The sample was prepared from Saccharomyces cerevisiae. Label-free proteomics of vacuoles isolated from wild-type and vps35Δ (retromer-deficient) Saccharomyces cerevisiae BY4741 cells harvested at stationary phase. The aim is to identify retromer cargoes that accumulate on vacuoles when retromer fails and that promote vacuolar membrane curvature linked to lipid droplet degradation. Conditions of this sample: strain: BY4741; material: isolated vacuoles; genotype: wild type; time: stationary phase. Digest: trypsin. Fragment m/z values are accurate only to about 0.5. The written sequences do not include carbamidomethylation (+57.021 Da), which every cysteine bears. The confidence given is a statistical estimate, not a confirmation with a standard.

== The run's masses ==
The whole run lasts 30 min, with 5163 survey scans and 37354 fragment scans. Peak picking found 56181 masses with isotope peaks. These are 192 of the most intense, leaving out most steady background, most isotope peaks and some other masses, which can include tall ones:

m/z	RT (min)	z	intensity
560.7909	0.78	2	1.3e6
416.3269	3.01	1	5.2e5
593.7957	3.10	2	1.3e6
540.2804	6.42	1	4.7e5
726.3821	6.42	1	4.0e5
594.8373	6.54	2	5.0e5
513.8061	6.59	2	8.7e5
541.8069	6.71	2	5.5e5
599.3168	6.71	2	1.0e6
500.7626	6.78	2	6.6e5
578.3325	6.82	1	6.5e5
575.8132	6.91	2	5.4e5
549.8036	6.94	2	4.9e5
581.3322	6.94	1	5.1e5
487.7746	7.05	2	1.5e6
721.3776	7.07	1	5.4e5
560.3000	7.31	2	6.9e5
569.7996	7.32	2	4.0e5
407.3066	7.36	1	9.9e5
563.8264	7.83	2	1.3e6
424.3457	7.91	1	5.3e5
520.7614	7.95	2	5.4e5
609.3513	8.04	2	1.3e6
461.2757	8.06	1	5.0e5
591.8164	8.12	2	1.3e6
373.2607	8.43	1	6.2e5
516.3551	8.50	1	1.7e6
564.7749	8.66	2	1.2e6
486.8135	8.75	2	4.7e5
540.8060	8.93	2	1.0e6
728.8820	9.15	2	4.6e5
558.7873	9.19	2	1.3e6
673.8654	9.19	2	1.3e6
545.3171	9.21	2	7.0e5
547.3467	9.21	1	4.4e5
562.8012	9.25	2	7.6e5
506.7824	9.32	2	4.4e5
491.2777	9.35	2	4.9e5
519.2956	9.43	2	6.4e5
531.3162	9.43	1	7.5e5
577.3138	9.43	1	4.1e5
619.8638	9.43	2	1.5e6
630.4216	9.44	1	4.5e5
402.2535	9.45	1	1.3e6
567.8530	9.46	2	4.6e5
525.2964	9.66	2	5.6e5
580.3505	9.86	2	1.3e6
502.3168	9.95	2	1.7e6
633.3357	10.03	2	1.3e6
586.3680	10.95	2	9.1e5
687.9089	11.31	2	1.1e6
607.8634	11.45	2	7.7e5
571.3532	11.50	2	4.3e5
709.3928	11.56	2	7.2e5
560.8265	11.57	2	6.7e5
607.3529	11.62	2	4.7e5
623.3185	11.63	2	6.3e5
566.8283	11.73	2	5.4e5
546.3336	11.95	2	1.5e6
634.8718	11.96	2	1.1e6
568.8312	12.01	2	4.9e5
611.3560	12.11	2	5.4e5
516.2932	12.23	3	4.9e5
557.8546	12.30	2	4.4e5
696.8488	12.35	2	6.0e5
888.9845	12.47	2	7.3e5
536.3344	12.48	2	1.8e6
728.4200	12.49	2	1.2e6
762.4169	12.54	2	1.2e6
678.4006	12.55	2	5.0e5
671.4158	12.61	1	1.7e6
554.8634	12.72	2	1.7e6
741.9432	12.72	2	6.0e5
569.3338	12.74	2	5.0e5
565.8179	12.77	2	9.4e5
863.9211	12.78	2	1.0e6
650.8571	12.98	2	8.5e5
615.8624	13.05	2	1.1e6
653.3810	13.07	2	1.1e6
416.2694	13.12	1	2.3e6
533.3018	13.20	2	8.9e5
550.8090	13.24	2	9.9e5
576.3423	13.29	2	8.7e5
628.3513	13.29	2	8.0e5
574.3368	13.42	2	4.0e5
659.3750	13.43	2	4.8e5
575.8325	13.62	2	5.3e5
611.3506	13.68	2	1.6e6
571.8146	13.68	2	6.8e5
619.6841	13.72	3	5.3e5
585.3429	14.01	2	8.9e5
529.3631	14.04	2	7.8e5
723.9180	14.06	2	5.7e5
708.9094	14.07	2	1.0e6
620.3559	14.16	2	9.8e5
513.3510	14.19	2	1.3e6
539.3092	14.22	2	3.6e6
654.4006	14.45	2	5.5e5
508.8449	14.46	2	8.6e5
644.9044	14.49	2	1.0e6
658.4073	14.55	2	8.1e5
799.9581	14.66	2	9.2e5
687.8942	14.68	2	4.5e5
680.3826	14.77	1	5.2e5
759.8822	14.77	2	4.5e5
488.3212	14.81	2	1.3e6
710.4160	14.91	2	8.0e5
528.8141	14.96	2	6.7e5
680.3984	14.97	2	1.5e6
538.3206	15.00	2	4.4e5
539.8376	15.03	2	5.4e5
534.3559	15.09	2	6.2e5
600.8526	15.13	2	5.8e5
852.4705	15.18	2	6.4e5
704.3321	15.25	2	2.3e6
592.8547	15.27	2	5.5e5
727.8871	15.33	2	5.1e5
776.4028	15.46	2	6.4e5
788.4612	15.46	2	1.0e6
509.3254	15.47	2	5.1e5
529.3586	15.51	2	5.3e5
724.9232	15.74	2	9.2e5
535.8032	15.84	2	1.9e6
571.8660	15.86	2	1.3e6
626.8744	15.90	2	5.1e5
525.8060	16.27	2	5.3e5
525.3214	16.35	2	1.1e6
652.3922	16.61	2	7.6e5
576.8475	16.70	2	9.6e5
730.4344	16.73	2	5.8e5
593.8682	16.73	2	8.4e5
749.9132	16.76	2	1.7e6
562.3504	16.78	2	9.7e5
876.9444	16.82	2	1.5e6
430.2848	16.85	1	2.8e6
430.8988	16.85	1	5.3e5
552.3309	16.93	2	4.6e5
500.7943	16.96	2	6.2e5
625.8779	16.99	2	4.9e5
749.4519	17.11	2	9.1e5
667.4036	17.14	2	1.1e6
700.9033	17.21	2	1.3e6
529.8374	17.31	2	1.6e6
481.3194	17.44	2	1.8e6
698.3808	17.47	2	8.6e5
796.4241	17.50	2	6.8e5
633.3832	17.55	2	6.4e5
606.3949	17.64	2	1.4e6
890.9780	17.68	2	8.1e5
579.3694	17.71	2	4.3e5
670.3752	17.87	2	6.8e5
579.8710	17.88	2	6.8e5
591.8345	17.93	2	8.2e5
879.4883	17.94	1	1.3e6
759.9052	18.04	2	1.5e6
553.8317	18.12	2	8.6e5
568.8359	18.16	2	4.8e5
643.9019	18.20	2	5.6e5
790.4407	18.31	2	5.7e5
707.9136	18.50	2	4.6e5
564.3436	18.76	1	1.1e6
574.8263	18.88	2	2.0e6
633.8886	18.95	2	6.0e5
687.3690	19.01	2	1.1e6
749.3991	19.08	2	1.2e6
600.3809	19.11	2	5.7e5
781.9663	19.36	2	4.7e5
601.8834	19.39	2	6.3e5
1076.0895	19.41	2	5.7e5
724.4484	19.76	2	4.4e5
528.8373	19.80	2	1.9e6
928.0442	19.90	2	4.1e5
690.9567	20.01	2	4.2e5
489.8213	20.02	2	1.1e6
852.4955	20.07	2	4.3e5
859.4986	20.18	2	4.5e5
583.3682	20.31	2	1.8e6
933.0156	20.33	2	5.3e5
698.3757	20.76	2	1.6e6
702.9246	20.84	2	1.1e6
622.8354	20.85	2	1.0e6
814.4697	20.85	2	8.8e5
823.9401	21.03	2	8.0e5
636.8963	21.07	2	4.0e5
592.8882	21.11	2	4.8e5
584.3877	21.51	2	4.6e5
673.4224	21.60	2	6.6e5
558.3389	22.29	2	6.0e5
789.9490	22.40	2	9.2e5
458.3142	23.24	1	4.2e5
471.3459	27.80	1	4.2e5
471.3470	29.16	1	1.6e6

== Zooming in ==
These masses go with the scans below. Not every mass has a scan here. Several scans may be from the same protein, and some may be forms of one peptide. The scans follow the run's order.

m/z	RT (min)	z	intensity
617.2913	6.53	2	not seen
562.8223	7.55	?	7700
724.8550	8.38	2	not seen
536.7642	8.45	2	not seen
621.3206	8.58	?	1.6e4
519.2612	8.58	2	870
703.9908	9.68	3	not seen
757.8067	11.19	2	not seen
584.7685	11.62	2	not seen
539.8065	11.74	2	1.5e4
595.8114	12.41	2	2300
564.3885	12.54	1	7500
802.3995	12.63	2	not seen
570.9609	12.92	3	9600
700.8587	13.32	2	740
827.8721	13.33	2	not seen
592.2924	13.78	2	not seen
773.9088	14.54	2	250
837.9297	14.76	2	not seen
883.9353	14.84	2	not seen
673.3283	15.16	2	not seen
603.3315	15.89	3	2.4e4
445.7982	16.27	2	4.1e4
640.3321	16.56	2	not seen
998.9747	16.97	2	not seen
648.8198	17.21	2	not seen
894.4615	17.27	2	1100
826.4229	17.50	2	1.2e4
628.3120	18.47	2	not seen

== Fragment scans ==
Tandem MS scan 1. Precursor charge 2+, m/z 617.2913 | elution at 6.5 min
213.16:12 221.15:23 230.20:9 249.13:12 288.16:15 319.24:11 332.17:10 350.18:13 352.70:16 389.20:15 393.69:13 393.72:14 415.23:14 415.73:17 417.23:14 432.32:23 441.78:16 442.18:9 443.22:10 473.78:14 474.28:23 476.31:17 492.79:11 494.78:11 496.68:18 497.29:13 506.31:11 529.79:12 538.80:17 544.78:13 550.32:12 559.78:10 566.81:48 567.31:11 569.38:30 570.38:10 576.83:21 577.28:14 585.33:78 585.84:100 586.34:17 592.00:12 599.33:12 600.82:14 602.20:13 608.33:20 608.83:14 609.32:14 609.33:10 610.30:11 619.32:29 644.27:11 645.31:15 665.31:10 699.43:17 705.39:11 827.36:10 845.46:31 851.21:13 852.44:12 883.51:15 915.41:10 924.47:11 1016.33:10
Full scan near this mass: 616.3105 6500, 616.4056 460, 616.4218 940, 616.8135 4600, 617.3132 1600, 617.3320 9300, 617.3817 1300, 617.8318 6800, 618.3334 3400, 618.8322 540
Plausible peptides:
#1 TGETM(ox)EHIATK, probability 99%
From: Mitochondrial import inner membrane translocase subunit TIM44 (TIM44, Q01852)
Peaks accounted for:
mz,ion
566.81,y10^2+
845.46,y7
569.38,y5
432.32,y4
608.33,precursor-H2O^2+
389.20,b4
288.16,b3
473.78,y8^2+
319.24,y3
915.41,b8
570.38,y5 M+1
665.31,b6
230.20,y2-H2O

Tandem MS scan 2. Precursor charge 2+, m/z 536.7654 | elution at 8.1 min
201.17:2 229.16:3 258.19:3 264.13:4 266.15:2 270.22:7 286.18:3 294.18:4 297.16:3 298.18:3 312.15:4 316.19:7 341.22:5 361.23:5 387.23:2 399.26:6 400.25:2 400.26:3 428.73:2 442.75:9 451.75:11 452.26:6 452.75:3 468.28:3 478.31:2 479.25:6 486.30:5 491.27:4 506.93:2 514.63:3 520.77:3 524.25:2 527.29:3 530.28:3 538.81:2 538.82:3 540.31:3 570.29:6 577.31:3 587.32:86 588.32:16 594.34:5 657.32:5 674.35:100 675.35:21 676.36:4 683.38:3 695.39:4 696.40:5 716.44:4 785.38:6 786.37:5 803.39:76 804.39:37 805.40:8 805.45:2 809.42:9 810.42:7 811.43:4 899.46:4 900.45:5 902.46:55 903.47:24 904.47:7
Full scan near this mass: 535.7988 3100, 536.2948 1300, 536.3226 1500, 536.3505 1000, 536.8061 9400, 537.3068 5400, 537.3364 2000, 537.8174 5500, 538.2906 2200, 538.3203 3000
Plausible peptides:
#1 AVVESPEGER, probability 99%
From: Plasma membrane ATPase 1 (PMA1, P05030) (or a close relative)
Peaks accounted for:
mz,ion
674.35,y6
587.32,y5
803.39,y7
902.46,y8
804.39,y7 M+1
903.47,y8 M+1
675.35,y6 M+1
588.32,y5 M+1
451.75,y8^2+
442.75,y8-H2O^2+
270.22,b3
785.38,y7-H2O
399.26,b4
570.29,y5-NH3
657.32,y6-NH3
486.30,b5
361.23,y3
468.28,b5-H2O
286.18,y2-H2O
400.25,b4 M+1

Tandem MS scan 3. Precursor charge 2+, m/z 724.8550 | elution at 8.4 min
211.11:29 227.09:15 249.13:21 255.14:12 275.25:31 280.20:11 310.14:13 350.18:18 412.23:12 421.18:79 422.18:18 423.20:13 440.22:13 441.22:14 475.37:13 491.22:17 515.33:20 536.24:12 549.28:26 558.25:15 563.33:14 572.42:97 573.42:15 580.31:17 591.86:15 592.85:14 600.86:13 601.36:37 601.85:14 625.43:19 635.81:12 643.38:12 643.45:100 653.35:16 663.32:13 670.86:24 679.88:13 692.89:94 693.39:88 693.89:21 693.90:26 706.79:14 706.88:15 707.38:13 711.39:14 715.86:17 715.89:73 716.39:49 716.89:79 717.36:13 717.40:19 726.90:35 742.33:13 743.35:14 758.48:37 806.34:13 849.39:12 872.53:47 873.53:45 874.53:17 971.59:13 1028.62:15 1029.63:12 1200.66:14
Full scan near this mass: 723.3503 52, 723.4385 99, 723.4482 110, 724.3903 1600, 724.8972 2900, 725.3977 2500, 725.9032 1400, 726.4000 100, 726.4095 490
Plausible peptides:
#1 M(ox)TGDGVNDAPSLKK, probability 99%
From: Plasma membrane ATPase 1 (PMA1, P05030) (or a close relative)
Peaks accounted for:
mz,ion
643.45,y6
572.42,y5
421.18,b4
715.89,precursor-H2O^2+
872.53,y8
758.48,y7
275.25,y2
549.28,a6
249.13,b2
625.43,y6-H2O
422.18,b4 M+1
1028.62,y10
573.42,y5 M+1
1200.66,y12
806.34,b8
663.32,a7
600.86,y12^2+
971.59,y9
475.37,y4
849.39,a9
1029.63,y10 M+1

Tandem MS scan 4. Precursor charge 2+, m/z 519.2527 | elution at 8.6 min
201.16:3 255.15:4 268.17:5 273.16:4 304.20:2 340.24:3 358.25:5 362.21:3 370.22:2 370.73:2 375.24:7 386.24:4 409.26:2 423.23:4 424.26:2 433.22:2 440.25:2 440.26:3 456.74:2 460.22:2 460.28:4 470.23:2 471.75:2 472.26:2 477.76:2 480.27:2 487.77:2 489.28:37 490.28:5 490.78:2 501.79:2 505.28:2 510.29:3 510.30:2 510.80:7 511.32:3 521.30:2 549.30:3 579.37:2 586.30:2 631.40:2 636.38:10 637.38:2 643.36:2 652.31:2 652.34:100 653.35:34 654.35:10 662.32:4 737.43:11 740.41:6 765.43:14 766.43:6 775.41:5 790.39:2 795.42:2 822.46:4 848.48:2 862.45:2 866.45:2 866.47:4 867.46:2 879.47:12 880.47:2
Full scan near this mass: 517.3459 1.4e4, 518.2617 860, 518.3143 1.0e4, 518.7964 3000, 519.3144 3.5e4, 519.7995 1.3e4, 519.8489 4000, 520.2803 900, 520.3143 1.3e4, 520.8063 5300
Plausible peptides:
#1 GTNIYNAER, probability 99%
From: Plasma membrane ATPase 1 (PMA1, P05030) (or a close relative)
Peaks accounted for:
mz,ion
652.34,y5
489.28,y4
653.35,y5 M+1
765.43,y6
879.47,y7
375.24,y3
766.43,y6 M+1
490.28,y4 M+1
255.15,b3-H2O
273.16,b3
386.24,b4
440.26,y7^2+
510.29,precursor-H2O^2+
549.30,b5
304.20,y2
521.30,a5
880.47,y7 M+1

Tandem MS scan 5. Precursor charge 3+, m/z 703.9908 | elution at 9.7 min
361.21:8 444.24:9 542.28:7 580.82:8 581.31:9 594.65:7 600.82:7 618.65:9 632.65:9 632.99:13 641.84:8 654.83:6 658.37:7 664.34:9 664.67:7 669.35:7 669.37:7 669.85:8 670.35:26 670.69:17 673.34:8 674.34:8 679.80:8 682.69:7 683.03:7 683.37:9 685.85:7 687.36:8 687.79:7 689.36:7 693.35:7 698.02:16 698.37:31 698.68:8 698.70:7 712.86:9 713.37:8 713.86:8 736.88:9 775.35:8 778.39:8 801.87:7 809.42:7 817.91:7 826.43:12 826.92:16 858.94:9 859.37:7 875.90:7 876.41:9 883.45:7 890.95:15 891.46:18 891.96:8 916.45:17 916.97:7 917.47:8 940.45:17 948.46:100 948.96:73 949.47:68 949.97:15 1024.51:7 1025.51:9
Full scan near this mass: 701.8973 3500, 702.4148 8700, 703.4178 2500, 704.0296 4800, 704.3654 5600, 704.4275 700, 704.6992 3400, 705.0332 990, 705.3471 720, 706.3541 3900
Plausible peptides:
#1 TIDENISHLHDNM(ox)QNANK, probability 85%
From: Syntaxin VAM3 (VAM3, Q12241)
Peaks accounted for:
mz,ion
948.46,y16^2+
698.37,precursor-H2O^3+
916.45,b16-H2O^2+
670.69,y17^3+
890.95,y15^2+
632.99,y16^3+
826.43,y14^2+
712.86,y12^2+
580.82,b10^2+
600.82,y10^2+

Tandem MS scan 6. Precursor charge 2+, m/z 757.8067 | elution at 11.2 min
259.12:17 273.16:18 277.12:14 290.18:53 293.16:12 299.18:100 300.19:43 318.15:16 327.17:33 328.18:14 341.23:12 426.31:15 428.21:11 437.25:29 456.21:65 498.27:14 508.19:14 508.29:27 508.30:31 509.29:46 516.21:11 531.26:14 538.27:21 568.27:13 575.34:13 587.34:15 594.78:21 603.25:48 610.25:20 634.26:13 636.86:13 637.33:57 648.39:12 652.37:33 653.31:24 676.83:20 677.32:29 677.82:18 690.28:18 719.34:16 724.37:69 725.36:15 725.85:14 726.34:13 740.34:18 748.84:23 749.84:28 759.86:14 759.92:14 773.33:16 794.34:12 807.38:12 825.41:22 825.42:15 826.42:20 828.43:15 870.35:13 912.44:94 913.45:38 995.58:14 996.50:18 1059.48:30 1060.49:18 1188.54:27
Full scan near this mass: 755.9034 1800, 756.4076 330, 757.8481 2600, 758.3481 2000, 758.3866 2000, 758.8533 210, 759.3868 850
Plausible peptides:
#1 YYEM(ox)STSEAFDR, probability 99%
From: Plasma membrane ATPase 1 (PMA1, P05030)
Peaks accounted for:
mz,ion
299.18,a2
912.44,y8
724.37,y6
456.21,b3
637.33,y5
290.18,y2
603.25,b4
913.45,y8 M+1
327.17,b2
508.30,y4
1059.48,y9
437.25,y3
1188.54,y10
748.84,precursor-H2O^2+
825.41,y7
594.78,y10^2+
273.16,y2-NH3
690.28,b5
1060.49,y9 M+1
773.33,b6-H2O
725.36,y6 M+1
575.34,a4
807.38,y7-H2O
428.21,a3

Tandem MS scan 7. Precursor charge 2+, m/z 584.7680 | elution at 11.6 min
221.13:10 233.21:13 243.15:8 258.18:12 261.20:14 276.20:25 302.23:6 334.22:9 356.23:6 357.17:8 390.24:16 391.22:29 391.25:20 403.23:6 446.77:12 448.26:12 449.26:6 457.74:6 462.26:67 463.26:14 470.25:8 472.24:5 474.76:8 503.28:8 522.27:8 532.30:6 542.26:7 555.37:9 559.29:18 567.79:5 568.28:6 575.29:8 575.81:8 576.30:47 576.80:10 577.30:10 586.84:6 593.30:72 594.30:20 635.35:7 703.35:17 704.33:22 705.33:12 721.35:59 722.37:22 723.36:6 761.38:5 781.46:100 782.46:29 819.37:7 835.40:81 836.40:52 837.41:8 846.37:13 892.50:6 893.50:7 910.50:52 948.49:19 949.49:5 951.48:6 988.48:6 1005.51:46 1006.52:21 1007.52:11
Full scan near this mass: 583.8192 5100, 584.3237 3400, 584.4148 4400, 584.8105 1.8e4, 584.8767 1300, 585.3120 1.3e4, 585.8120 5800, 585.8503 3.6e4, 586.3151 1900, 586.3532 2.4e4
Plausible peptides:
#1 YGLNQMADEK, probability 99%
From: Plasma membrane ATPase 1 (PMA1, P05030)
Peaks accounted for:
mz,ion
835.40,y7
593.30,y5
462.26,y4
721.35,y6
836.40,y7 M+1
1005.51,y9
391.22,y3
276.20,y2
704.33,y6-NH3
722.37,y6 M+1
1006.52,y9 M+1
594.30,y5 M+1
948.49,y8
559.29,b5-NH3
703.35,y6-H2O
463.26,y4 M+1
705.33,y6-NH3 M+1
448.26,b4
258.18,y2-H2O
221.13,b2
334.22,b3
503.28,y9^2+
575.29,y5-H2O
474.76,y8^2+
575.81,precursor-H2O^2+
893.50,b8
988.48,y9-NH3
761.38,b7-NH3
949.49,y8 M+1

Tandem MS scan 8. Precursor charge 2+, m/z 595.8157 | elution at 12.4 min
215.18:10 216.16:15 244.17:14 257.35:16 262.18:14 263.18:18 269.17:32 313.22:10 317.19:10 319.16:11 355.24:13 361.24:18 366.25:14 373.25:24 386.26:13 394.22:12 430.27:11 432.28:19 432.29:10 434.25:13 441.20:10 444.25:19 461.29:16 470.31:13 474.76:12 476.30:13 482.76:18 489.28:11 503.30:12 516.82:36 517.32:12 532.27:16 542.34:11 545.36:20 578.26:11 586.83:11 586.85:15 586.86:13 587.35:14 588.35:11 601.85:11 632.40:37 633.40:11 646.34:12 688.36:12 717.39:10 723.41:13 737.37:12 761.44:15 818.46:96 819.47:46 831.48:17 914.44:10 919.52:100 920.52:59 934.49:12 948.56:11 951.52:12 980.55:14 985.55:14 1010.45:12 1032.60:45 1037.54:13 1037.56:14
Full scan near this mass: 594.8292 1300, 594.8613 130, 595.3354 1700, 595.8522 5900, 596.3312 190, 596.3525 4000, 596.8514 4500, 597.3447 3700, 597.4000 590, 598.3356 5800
Plausible peptides:
#1 SAITGESLAVDK, probability 99%
From: Plasma membrane ATPase 1 (PMA1, P05030)
Peaks accounted for:
mz,ion
919.52,y9
818.46,y8
920.52,y9 M+1
819.47,y8 M+1
1032.60,y10
632.40,y6
516.82,y10^2+
373.25,b4
545.36,y5
432.28,y4
361.24,y3
586.85,precursor-H2O^2+
761.44,y7
262.18,y2
244.17,a3 or y2-H2O
355.24,b4-H2O
646.34,b7
633.40,y6 M+1
430.27,b5

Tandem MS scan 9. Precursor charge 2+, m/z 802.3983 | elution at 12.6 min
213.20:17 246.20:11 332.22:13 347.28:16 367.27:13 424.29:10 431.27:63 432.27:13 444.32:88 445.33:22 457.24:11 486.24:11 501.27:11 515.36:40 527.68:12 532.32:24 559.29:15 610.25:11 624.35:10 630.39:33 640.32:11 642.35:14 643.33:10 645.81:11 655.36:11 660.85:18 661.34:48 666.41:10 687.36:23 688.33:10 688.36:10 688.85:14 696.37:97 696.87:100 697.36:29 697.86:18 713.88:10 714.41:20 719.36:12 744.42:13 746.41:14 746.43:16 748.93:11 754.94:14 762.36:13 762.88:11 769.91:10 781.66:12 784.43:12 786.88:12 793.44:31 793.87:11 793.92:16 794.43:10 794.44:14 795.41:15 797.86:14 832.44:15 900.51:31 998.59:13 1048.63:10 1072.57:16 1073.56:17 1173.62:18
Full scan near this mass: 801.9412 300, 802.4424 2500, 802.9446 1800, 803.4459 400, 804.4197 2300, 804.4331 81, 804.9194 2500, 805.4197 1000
Plausible peptides:
#1 LVAM(ox)TGDGVNDAPSLK, probability 99%
From: Plasma membrane ATPase 1 (PMA1, P05030) (or a close relative)
Peaks accounted for:
mz,ion
696.37,y14^2+
444.32,y4
431.27,b4
515.36,y5
630.39,y6
793.44,precursor-H2O^2+
900.51,y9
532.32,b5
445.33,y4 M+1
660.85,y13^2+
1173.62,y12
213.20,b2
1072.57,y11
347.28,y3
832.44,a9
744.42,y7
432.27,b4 M+1

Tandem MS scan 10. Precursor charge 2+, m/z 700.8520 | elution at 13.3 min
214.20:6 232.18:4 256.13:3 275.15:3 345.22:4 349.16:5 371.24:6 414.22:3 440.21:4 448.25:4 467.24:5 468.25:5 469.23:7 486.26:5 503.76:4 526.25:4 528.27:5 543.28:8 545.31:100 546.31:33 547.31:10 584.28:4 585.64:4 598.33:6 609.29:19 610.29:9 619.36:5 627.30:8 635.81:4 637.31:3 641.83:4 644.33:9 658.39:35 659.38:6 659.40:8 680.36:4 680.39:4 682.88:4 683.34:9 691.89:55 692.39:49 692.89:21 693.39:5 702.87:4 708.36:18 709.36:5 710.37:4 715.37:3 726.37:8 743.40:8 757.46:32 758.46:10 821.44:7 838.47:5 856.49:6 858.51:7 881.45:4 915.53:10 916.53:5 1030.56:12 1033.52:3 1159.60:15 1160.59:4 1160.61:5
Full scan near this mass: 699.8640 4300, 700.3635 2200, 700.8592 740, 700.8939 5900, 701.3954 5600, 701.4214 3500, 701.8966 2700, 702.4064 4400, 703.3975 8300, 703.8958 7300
Plausible peptides:
#1 QLEDGTVIPTDGR, probability 99%
From: Plasma membrane ATPase 1 (PMA1, P05030)
Peaks accounted for:
mz,ion
545.31,y5
691.89,precursor-H2O^2+
658.39,y6
546.31,y5 M+1
757.46,y7
1159.60,y11
1030.56,y10
915.53,y9
758.46,y7 M+1
644.33,b6
543.28,b5
627.30,b6-NH3
726.37,b7-NH3
743.40,b7
469.23,b4-NH3
858.51,y8
659.38,y6 M+1
856.49,b8
371.24,b3
528.27,y5-NH3
916.53,y9 M+1
838.47,b8-H2O
486.26,b4
1160.59,y11 M+1
232.18,y2
448.25,y4
526.25,b5-NH3
715.37,a7

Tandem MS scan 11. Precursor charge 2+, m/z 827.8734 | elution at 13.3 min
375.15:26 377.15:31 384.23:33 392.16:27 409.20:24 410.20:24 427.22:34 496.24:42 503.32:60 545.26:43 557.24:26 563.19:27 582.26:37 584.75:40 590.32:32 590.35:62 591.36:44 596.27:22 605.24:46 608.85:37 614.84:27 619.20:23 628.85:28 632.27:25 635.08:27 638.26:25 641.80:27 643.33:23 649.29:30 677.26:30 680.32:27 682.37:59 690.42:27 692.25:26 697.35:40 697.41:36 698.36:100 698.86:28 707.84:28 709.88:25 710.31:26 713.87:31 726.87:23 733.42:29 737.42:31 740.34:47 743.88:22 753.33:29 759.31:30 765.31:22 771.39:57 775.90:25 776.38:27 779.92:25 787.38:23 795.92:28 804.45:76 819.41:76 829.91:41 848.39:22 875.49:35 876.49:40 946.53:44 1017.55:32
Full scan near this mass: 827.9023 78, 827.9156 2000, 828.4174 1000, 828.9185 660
Plausible peptides:
#1 NFM(ox)NDAAADVSAVDAK, probability 99%
From: Nucleoporin NUP188 (NUP188, P52593)
Peaks accounted for:
mz,ion
804.45,y8
590.35,y6
503.32,y5
946.53,y10
697.35,y14^2+
875.49,y9
1017.55,y11
392.16,b3-NH3
692.25,b6-NH3
638.26,b5
409.20,b3
787.38,y8-NH3

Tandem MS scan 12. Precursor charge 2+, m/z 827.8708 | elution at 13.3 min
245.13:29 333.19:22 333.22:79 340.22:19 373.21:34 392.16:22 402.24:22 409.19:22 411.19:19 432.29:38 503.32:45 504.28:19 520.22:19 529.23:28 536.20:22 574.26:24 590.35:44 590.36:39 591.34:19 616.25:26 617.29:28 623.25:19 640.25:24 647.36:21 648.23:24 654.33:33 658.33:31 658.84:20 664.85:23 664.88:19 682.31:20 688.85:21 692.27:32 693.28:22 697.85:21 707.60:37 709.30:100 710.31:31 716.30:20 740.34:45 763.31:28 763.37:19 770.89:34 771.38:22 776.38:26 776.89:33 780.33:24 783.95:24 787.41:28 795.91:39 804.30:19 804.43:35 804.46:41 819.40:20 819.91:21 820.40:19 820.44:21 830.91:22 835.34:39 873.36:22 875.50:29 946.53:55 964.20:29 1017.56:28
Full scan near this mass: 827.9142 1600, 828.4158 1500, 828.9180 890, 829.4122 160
The same precursor as scan 11 and at about the same time. Shared peaks include scan 11's b3, y5, y6, y8, y9, y10 and y11.
Plausible peptides:
#1 NFM(ox)NDAAADVSAVDAK, probability 99%
From: Nucleoporin NUP188 (NUP188, P52593)
Peaks accounted for:
mz,ion
709.30,b6
333.22,y3
946.53,y10
503.32,y5
590.35,y6
804.46,y8
432.29,y4
770.89,y15^2+
692.27,b6-NH3
710.31,b6 M+1
875.50,y9
245.13,b2-NH3
1017.56,y11
763.31,b7-NH3
787.41,y8-NH3
780.33,b7
392.16,b3-NH3
409.19,b3
504.28,y5 M+1

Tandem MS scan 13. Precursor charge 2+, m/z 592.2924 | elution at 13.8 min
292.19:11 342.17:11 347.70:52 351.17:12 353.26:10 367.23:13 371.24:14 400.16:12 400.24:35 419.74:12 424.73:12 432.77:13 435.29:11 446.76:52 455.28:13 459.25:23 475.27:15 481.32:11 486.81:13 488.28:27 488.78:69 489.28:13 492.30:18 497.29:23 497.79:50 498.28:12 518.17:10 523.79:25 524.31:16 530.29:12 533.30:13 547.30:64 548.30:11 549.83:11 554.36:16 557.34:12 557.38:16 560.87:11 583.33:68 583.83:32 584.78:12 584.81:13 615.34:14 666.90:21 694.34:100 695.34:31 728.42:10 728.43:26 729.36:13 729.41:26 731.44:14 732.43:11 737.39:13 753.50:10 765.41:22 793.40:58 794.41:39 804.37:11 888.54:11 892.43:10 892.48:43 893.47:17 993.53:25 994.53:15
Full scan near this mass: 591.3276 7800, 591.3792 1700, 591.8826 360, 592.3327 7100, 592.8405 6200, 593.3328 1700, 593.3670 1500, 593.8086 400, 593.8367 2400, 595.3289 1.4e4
Plausible peptides:
#1 RGEGFM(ox)VVTAT, probability 98%
From: Plasma membrane ATPase 1 (PMA1, P05030)
Peaks accounted for:
mz,ion
694.34,b6
583.33,precursor-H2O^2+
547.30,b5
793.40,b7
347.70,b6^2+
446.76,b8^2+
892.48,b8
400.24,b4
695.34,b6 M+1
993.53,b9
893.47,b8 M+1
994.53,b9 M+1
530.29,b5-NH3
548.30,b5 M+1
292.19,y3

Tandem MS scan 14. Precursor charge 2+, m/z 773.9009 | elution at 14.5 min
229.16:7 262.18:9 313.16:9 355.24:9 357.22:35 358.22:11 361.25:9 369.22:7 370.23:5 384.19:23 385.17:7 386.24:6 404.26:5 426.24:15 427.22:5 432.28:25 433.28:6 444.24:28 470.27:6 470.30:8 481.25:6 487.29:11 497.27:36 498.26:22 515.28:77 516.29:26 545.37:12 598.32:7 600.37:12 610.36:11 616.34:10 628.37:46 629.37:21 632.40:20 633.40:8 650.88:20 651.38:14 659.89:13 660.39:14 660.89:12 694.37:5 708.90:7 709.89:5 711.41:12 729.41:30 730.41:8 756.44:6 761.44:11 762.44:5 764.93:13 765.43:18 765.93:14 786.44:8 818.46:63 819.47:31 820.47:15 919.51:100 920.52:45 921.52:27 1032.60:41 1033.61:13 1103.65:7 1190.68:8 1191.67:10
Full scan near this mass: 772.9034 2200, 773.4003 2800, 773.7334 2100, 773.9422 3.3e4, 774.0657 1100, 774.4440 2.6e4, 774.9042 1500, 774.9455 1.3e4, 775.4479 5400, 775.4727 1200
Against scan 8, the neutral mass is about 356.17 Da heavier. The peaks in common include scan 8's y3, y4, y5, y6, y7, y8, y9 and y10. Shifted by that mass: that scan's b4 to 729.41 (b7 here), b5 to 786.44 (b8 here).
Plausible peptides:
#1 IDQSAITGESLAVDK, probability 99%
From: Plasma membrane ATPase 1 (PMA1, P05030)
Peaks accounted for:
mz,ion
919.51,y9
515.28,b5
818.46,y8
628.37,b6
920.52,y9 M+1
1032.60,y10
497.27,b5-H2O
357.22,b3
819.47,y8 M+1
729.41,b7
444.24,b4
516.29,b5 M+1
432.28,y4
629.37,b6 M+1
632.40,y6
426.24,b4-H2O
1033.61,y10 M+1
659.89,y13^2+
764.93,precursor-H2O^2+
545.37,y5
711.41,b7-H2O
600.37,a6
610.36,b6-H2O
358.22,b3 M+1
761.44,y7
487.29,a5
361.25,y3
262.18,y2
730.41,b7 M+1
633.40,y6 M+1
1190.68,y12
786.44,b8
229.16,b2
1103.65,y11
433.28,y4 M+1
762.44,y7 M+1

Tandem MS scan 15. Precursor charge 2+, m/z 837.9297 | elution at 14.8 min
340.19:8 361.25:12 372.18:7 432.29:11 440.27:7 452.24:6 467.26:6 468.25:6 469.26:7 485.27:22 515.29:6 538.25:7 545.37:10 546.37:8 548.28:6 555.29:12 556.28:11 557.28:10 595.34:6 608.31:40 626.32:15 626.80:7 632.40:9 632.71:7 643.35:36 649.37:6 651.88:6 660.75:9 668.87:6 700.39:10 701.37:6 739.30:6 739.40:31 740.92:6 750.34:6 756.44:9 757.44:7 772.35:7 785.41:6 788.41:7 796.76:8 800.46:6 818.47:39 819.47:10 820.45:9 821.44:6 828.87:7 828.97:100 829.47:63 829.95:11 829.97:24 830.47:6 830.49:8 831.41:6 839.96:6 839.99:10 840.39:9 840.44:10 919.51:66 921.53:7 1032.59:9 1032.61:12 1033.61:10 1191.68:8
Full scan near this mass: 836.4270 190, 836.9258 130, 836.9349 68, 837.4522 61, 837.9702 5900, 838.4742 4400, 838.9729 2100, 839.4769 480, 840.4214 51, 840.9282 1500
Compared with scan 14, the neutral mass is about 128.06 Da heavier. The peaks in common include scan 14's y3, y4, y5, y6, y8, y9 and y10. Moved by the same mass: scan 14's b3 to 485.27 (b4 here), b5 to 643.35 (b6 here), b6 to 756.44 (b7 here).
Plausible peptides:
#1 QIDQSAITGESLAVDK, probability 99%
From: Plasma membrane ATPase 1 (PMA1, P05030)
Peaks accounted for:
mz,ion
828.97,precursor-H2O^2+
919.51,y9
818.47,y8
643.35,b6
739.40,b7-NH3
485.27,b4
626.32,b6-NH3
1032.61,y10
555.29,b5-NH3
361.25,y3
432.29,y4
819.47,y8 M+1
545.37,y5
840.44,b8-NH3
756.44,b7
632.40,y6
340.19,b3-NH3
467.26,b4-H2O
800.46,y8-H2O

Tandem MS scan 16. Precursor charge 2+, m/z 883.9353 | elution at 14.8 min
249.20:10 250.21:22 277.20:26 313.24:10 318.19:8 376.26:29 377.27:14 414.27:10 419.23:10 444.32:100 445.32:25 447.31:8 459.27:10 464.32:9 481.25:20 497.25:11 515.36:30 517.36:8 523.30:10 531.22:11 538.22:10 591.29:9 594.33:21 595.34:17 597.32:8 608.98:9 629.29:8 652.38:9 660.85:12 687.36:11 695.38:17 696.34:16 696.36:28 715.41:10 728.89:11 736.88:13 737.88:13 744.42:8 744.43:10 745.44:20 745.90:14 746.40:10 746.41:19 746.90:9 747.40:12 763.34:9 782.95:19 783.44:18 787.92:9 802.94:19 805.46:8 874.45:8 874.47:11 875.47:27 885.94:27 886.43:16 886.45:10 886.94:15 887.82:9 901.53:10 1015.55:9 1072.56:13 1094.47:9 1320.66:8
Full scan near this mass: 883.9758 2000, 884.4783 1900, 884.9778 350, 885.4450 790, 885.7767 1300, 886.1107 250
Against scan 9, the neutral mass is about 163.07 Da heavier. Shared peaks include that scan's y4, y5, y7, y11, y13^2+ and y14^2+. Moved by the same mass: that scan's b2 to 376.26 (b3 here), b4 to 594.33 (b5 here), b5 to 695.38 (b6 here).
Plausible peptides:
#1 YLVAM(ox)TGDGVNDAPSLK, probability 99%
From: Plasma membrane ATPase 1 (PMA1, P05030) (or a close relative)
Peaks accounted for:
mz,ion
444.32,y4
515.36,y5
376.26,b3
696.36,y14^2+
277.20,b2
445.32,y4 M+1
594.33,b5
695.38,b6
745.90,y15^2+
1072.56,y11
660.85,y13^2+
249.20,a2
419.23,a4
744.43,y7
1015.55,y10
1320.66,y13
447.31,b4

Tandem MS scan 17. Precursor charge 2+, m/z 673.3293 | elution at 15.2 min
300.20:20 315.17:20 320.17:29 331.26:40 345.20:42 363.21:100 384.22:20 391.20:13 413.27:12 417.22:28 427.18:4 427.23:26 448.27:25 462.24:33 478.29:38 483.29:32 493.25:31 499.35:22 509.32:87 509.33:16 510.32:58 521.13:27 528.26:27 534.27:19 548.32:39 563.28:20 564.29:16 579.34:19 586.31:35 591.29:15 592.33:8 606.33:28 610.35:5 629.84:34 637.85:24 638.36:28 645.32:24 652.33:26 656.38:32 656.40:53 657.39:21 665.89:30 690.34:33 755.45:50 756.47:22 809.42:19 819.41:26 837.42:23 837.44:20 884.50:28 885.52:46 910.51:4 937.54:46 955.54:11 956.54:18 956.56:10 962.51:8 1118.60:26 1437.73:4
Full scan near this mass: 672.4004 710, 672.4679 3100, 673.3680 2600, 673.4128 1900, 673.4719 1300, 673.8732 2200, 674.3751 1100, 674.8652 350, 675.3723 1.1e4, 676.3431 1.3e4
Plausible peptides:
#1 ADGFAEVFPQHK, probability 99%
From: Plasma membrane ATPase 1 (PMA1, P05030) (or a close relative)
Peaks accounted for:
mz,ion
363.21,a4
509.32,y4
656.40,y5
755.45,y6
478.29,y8^2+
690.34,b7
462.24,b5
884.50,y7
638.36,y5-H2O
819.41,b8-H2O
637.85,y11^2+
837.42,b8
756.47,y6 M+1
657.39,y5 M+1
563.28,a6
809.42,a8
591.29,b6
391.20,b4
955.54,y8

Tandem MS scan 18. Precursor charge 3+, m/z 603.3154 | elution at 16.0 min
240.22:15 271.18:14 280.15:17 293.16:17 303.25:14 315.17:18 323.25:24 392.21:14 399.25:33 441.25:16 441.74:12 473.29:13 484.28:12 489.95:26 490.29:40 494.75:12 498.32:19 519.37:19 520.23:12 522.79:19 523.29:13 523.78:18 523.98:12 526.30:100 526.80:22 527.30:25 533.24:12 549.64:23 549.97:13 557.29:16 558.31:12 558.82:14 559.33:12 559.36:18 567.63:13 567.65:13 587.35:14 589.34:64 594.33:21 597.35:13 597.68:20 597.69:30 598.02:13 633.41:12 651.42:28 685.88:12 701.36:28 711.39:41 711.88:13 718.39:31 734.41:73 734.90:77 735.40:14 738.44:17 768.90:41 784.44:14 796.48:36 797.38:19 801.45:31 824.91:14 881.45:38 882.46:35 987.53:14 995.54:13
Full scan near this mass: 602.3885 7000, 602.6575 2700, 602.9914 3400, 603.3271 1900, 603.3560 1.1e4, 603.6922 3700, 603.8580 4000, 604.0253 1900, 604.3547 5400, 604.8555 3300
Plausible peptides:
#1 QIVPVNYIYENGDKR, probability 99%
From: Probable oxidoreductase AIM17 (AIM17, P23180)
Peaks accounted for:
mz,ion
734.41,y12^2+
589.34,y5
490.29,y12^3+
881.45,y7
718.39,y6
597.69,precursor-H2O^3+
701.36,y6-NH3
651.42,b6
323.25,b3-H2O
519.37,b5-H2O
441.25,y7^2+
303.25,y2
685.88,y11^2+
633.41,b6-H2O

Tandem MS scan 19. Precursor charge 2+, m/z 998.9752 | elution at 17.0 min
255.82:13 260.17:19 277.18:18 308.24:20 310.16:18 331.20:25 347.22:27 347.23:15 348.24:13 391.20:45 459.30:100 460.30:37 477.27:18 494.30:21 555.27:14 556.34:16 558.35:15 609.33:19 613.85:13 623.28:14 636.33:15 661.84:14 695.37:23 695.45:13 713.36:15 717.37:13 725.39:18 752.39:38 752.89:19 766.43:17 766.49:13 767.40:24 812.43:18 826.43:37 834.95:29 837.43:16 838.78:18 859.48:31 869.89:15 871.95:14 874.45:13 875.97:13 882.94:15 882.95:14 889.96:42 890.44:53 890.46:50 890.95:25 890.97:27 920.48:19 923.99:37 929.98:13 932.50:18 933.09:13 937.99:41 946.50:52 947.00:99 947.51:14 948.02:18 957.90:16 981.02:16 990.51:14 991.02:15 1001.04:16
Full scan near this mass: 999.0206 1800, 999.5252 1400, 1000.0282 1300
Plausible peptides:
#1 ASTAKPPISEQDYDFQIS, probability 99%
From: Probable dolichyl-phosphate-mannose--protein mannosyltransferase 7 (PMT7, Q06644)
Peaks accounted for:
mz,ion
459.30,b5
946.50,b17^2+
889.96,b16^2+
752.39,b14^2+
460.30,b5 M+1
347.22,y3
331.20,b4
494.30,y4
260.17,b3
609.33,y5
477.27,y4-NH3
766.43,b8
556.34,b6
636.33,b7-NH3

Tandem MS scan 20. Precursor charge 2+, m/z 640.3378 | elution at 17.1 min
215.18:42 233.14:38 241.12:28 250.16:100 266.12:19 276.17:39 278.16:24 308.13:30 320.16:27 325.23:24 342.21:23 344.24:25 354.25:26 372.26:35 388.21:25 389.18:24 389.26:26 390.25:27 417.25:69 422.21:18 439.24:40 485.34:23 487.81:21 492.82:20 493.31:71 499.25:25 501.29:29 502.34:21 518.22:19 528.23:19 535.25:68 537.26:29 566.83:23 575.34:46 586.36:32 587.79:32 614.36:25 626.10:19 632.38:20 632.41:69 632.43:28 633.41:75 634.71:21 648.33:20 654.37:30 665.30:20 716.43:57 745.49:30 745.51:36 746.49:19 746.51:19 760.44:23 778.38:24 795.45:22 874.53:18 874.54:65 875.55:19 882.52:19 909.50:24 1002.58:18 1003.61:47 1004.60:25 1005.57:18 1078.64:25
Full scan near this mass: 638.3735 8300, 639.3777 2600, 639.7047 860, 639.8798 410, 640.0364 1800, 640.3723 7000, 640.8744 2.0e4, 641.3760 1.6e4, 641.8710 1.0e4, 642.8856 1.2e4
Plausible peptides:
#1 NYQELFIQPK, probability 99%
From: Nucleoporin NUP188 (NUP188, P52593)
Peaks accounted for:
mz,ion
250.16,a2
632.41,y5
535.25,b4
874.54,y7
745.51,y6
372.26,y3
389.26,b3-NH3
354.25,y3-H2O
388.21,b3-H2O
778.38,b6-NH3
278.16,b2
485.34,y4
795.45,b6
648.33,b5
746.49,y6 M+1
875.55,y7 M+1
518.22,b4-NH3
1002.58,y8

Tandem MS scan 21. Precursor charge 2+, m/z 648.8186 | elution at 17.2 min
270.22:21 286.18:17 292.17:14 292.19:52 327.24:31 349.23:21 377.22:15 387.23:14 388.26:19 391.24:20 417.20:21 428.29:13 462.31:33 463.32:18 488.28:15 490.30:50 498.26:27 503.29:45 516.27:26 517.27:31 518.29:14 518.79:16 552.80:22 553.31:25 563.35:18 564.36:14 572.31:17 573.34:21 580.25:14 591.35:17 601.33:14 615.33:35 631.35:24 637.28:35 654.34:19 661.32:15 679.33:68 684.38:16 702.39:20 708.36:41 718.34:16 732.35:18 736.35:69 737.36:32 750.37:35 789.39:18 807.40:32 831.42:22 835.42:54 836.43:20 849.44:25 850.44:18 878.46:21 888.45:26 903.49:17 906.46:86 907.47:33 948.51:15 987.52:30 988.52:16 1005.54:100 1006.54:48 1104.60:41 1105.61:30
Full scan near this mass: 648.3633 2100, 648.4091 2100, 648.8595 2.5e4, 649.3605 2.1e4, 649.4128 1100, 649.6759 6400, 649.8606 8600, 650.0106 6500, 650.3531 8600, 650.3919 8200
Against scan 7, the neutral mass is about 128.10 Da heavier. The peaks in common include that scan's y3, y7, y8, y9 and y9^2+. Moved by the same mass: scan 7's b2 to 349.23 (b3 here).
Plausible peptides:
#1 KYGLNQMADEK, probability 80%
From: Plasma membrane ATPase 1 (PMA1, P05030), if the peptide is right
Peaks accounted for:
mz,ion
1005.54,y9
906.46,b8
835.42,y7
292.19,b2
1006.54,y9 M+1
503.29,y9^2+
907.47,b8 M+1
462.31,b4 or y4
888.45,b8-H2O
878.46,a8
349.23,b3
836.43,y7 M+1
391.24,y3
948.51,y8

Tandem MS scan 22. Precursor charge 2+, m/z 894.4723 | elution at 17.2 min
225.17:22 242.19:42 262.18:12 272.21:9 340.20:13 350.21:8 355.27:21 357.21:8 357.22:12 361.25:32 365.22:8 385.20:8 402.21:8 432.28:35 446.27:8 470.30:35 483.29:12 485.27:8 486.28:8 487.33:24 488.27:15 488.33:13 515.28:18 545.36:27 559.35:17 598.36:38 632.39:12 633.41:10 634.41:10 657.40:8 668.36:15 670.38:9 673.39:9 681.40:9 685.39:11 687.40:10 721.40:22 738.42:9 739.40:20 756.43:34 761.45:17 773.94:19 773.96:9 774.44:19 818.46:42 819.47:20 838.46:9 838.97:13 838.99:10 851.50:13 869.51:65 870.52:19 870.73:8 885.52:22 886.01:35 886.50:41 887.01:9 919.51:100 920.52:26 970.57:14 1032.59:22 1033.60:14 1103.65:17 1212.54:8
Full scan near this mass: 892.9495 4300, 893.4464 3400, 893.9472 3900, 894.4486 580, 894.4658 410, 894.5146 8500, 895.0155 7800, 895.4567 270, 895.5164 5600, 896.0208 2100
Compared with scan 15, the neutral mass is about 113.09 Da heavier. The peaks in common include that scan's y3, y4, y5, y6, y8, y9 and y10. Moved by the same mass: scan 15's b4 to 598.36 (b5 here), b6 to 756.43 (b7 here), b7 to 869.51 (b8 here).
Plausible peptides:
#1 LQIDQSAITGESLAVDK, probability 99%
From: Plasma membrane ATPase 1 (PMA1, P05030)
Peaks accounted for:
mz,ion
919.51,y9
869.51,b8
818.46,y8
242.19,b2
598.36,b5
432.28,y4
470.30,b4
756.43,b7
361.25,y3
545.36,y5
920.52,y9 M+1
885.52,precursor-H2O^2+
1032.59,y10
225.17,b2-NH3
355.27,b3
819.47,y8 M+1
739.40,b7-NH3
870.52,b8 M+1
773.94,y15^2+
761.45,y7
1103.65,y11
668.36,b6-NH3
1033.60,y10 M+1
970.57,b9
851.50,b8-H2O
262.18,y2
632.39,y6
685.39,b6
738.42,b7-H2O
657.40,a6

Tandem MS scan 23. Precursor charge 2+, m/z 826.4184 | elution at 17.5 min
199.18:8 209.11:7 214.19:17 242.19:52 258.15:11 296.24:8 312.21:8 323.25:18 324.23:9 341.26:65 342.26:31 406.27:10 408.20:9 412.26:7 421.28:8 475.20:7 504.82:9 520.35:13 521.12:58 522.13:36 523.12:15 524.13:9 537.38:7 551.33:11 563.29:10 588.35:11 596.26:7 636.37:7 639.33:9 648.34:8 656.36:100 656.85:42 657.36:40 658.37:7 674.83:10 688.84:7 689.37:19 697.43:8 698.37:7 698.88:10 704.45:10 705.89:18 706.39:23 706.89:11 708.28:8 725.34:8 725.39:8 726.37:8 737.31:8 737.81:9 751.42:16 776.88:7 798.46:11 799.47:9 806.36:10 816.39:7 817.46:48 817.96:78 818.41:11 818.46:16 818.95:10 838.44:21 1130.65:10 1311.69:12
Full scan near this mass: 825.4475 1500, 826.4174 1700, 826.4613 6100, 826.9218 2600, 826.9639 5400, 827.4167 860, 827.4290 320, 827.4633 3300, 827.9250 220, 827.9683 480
Plausible peptides:
#1 QIVPVNYIYENGDK, probability 60%
From: Probable oxidoreductase AIM17 (AIM17, P23180), if the peptide is right
Peaks accounted for:
mz,ion
656.36,y11^2+
341.26,b3
242.19,b2
817.46,precursor-H2O^2+
838.44,y7
323.25,b3-H2O
705.89,y12^2+
214.19,a2
520.35,b5-NH3
1311.69,y11
725.34,y6
708.28,y6-NH3
421.28,b4-NH3
537.38,b5

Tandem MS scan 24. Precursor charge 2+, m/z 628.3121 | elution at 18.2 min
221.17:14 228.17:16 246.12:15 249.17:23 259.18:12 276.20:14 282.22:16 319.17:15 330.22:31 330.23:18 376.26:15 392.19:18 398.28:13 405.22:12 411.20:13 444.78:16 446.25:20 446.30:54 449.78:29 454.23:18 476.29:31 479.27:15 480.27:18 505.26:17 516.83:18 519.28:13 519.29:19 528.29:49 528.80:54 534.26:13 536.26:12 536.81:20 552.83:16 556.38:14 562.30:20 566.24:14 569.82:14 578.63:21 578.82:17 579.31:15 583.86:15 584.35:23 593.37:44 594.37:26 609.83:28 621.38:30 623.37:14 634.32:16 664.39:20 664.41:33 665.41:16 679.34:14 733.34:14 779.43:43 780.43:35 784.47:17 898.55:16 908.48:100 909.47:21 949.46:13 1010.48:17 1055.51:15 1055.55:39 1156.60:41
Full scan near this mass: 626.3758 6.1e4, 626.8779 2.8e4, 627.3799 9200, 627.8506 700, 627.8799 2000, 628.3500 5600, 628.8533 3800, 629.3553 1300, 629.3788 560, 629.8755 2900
Plausible peptides:
#1 VTFEDAFAVEK, probability 99%
From: Probable dolichyl-phosphate-mannose--protein mannosyltransferase 7 (PMT7, Q06644)
Peaks accounted for:
mz,ion
908.48,y8
446.30,y4
528.29,y9^2+
593.37,y5
779.43,y7
1156.60,y10
1055.55,y9
664.41,y6
330.22,b3-H2O
909.47,y8 M+1
578.82,y10^2+
665.41,y6 M+1
276.20,y2
259.18,y2-NH3

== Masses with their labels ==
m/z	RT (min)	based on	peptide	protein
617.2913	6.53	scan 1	TGETM(ox)EHIATK	TIM44
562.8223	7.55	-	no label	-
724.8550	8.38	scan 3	M(ox)TGDGVNDAPSLKK	PMA1 (or a close relative)
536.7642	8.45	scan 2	AVVESPEGER	PMA1 (or a close relative)
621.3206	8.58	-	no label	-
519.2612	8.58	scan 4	GTNIYNAER	PMA1 (or a close relative)
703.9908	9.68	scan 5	TIDENISHLHDNM(ox)QNANK	VAM3
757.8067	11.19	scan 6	YYEM(ox)STSEAFDR	PMA1
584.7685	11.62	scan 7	YGLNQMADEK	PMA1
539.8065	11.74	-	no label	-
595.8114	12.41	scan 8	SAITGESLAVDK	PMA1
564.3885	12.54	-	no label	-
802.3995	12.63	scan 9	LVAM(ox)TGDGVNDAPSLK	PMA1 (or a close relative)
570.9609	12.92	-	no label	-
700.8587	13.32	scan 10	QLEDGTVIPTDGR	PMA1
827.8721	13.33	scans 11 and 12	NFM(ox)NDAAADVSAVDAK	NUP188
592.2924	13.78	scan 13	RGEGFM(ox)VVTAT	PMA1
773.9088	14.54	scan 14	IDQSAITGESLAVDK	PMA1
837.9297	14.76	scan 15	QIDQSAITGESLAVDK	PMA1
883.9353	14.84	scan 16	YLVAM(ox)TGDGVNDAPSLK	PMA1 (or a close relative)
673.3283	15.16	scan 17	ADGFAEVFPQHK	PMA1 (or a close relative)
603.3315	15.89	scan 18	QIVPVNYIYENGDKR	AIM17
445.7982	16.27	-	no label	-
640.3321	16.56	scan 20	NYQELFIQPK	NUP188
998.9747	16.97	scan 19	ASTAKPPISEQDYDFQIS	PMT7
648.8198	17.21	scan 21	KYGLNQMADEK (uncertain)	PMA1, if the peptide is right
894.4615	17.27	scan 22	LQIDQSAITGESLAVDK	PMA1
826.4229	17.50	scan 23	QIVPVNYIYENGDK (uncertain)	AIM17, if the peptide is right
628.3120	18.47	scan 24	VTFEDAFAVEK	PMT7

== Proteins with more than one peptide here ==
- Scans 2, 3, 4, 6, 7, 8, 9, 10, 13, 14, 15, 16, 17 and 22: 14 peptides of Plasma membrane ATPase 1 (PMA1, P05030). These scans cover residues 100-109, 203-215, 223-239, 253-263, 460-469, 575-583, 604-615, 627-644 and 873-884 of its 918 residues. 6 of the peptides could also come from a close relative. Scan 21 may belong here too.
- Scans 11, 12 and 20: 2 peptides of Nucleoporin NUP188 (NUP188, P52593). These scans cover residues 20-35 and 1565-1574 of its 1655 residues.
- Scans 19 and 24: 2 peptides of Probable dolichyl-phosphate-mannose--protein mannosyltransferase 7 (PMT7, Q06644). These scans cover residues 381-398 and 546-556 of its 662 residues.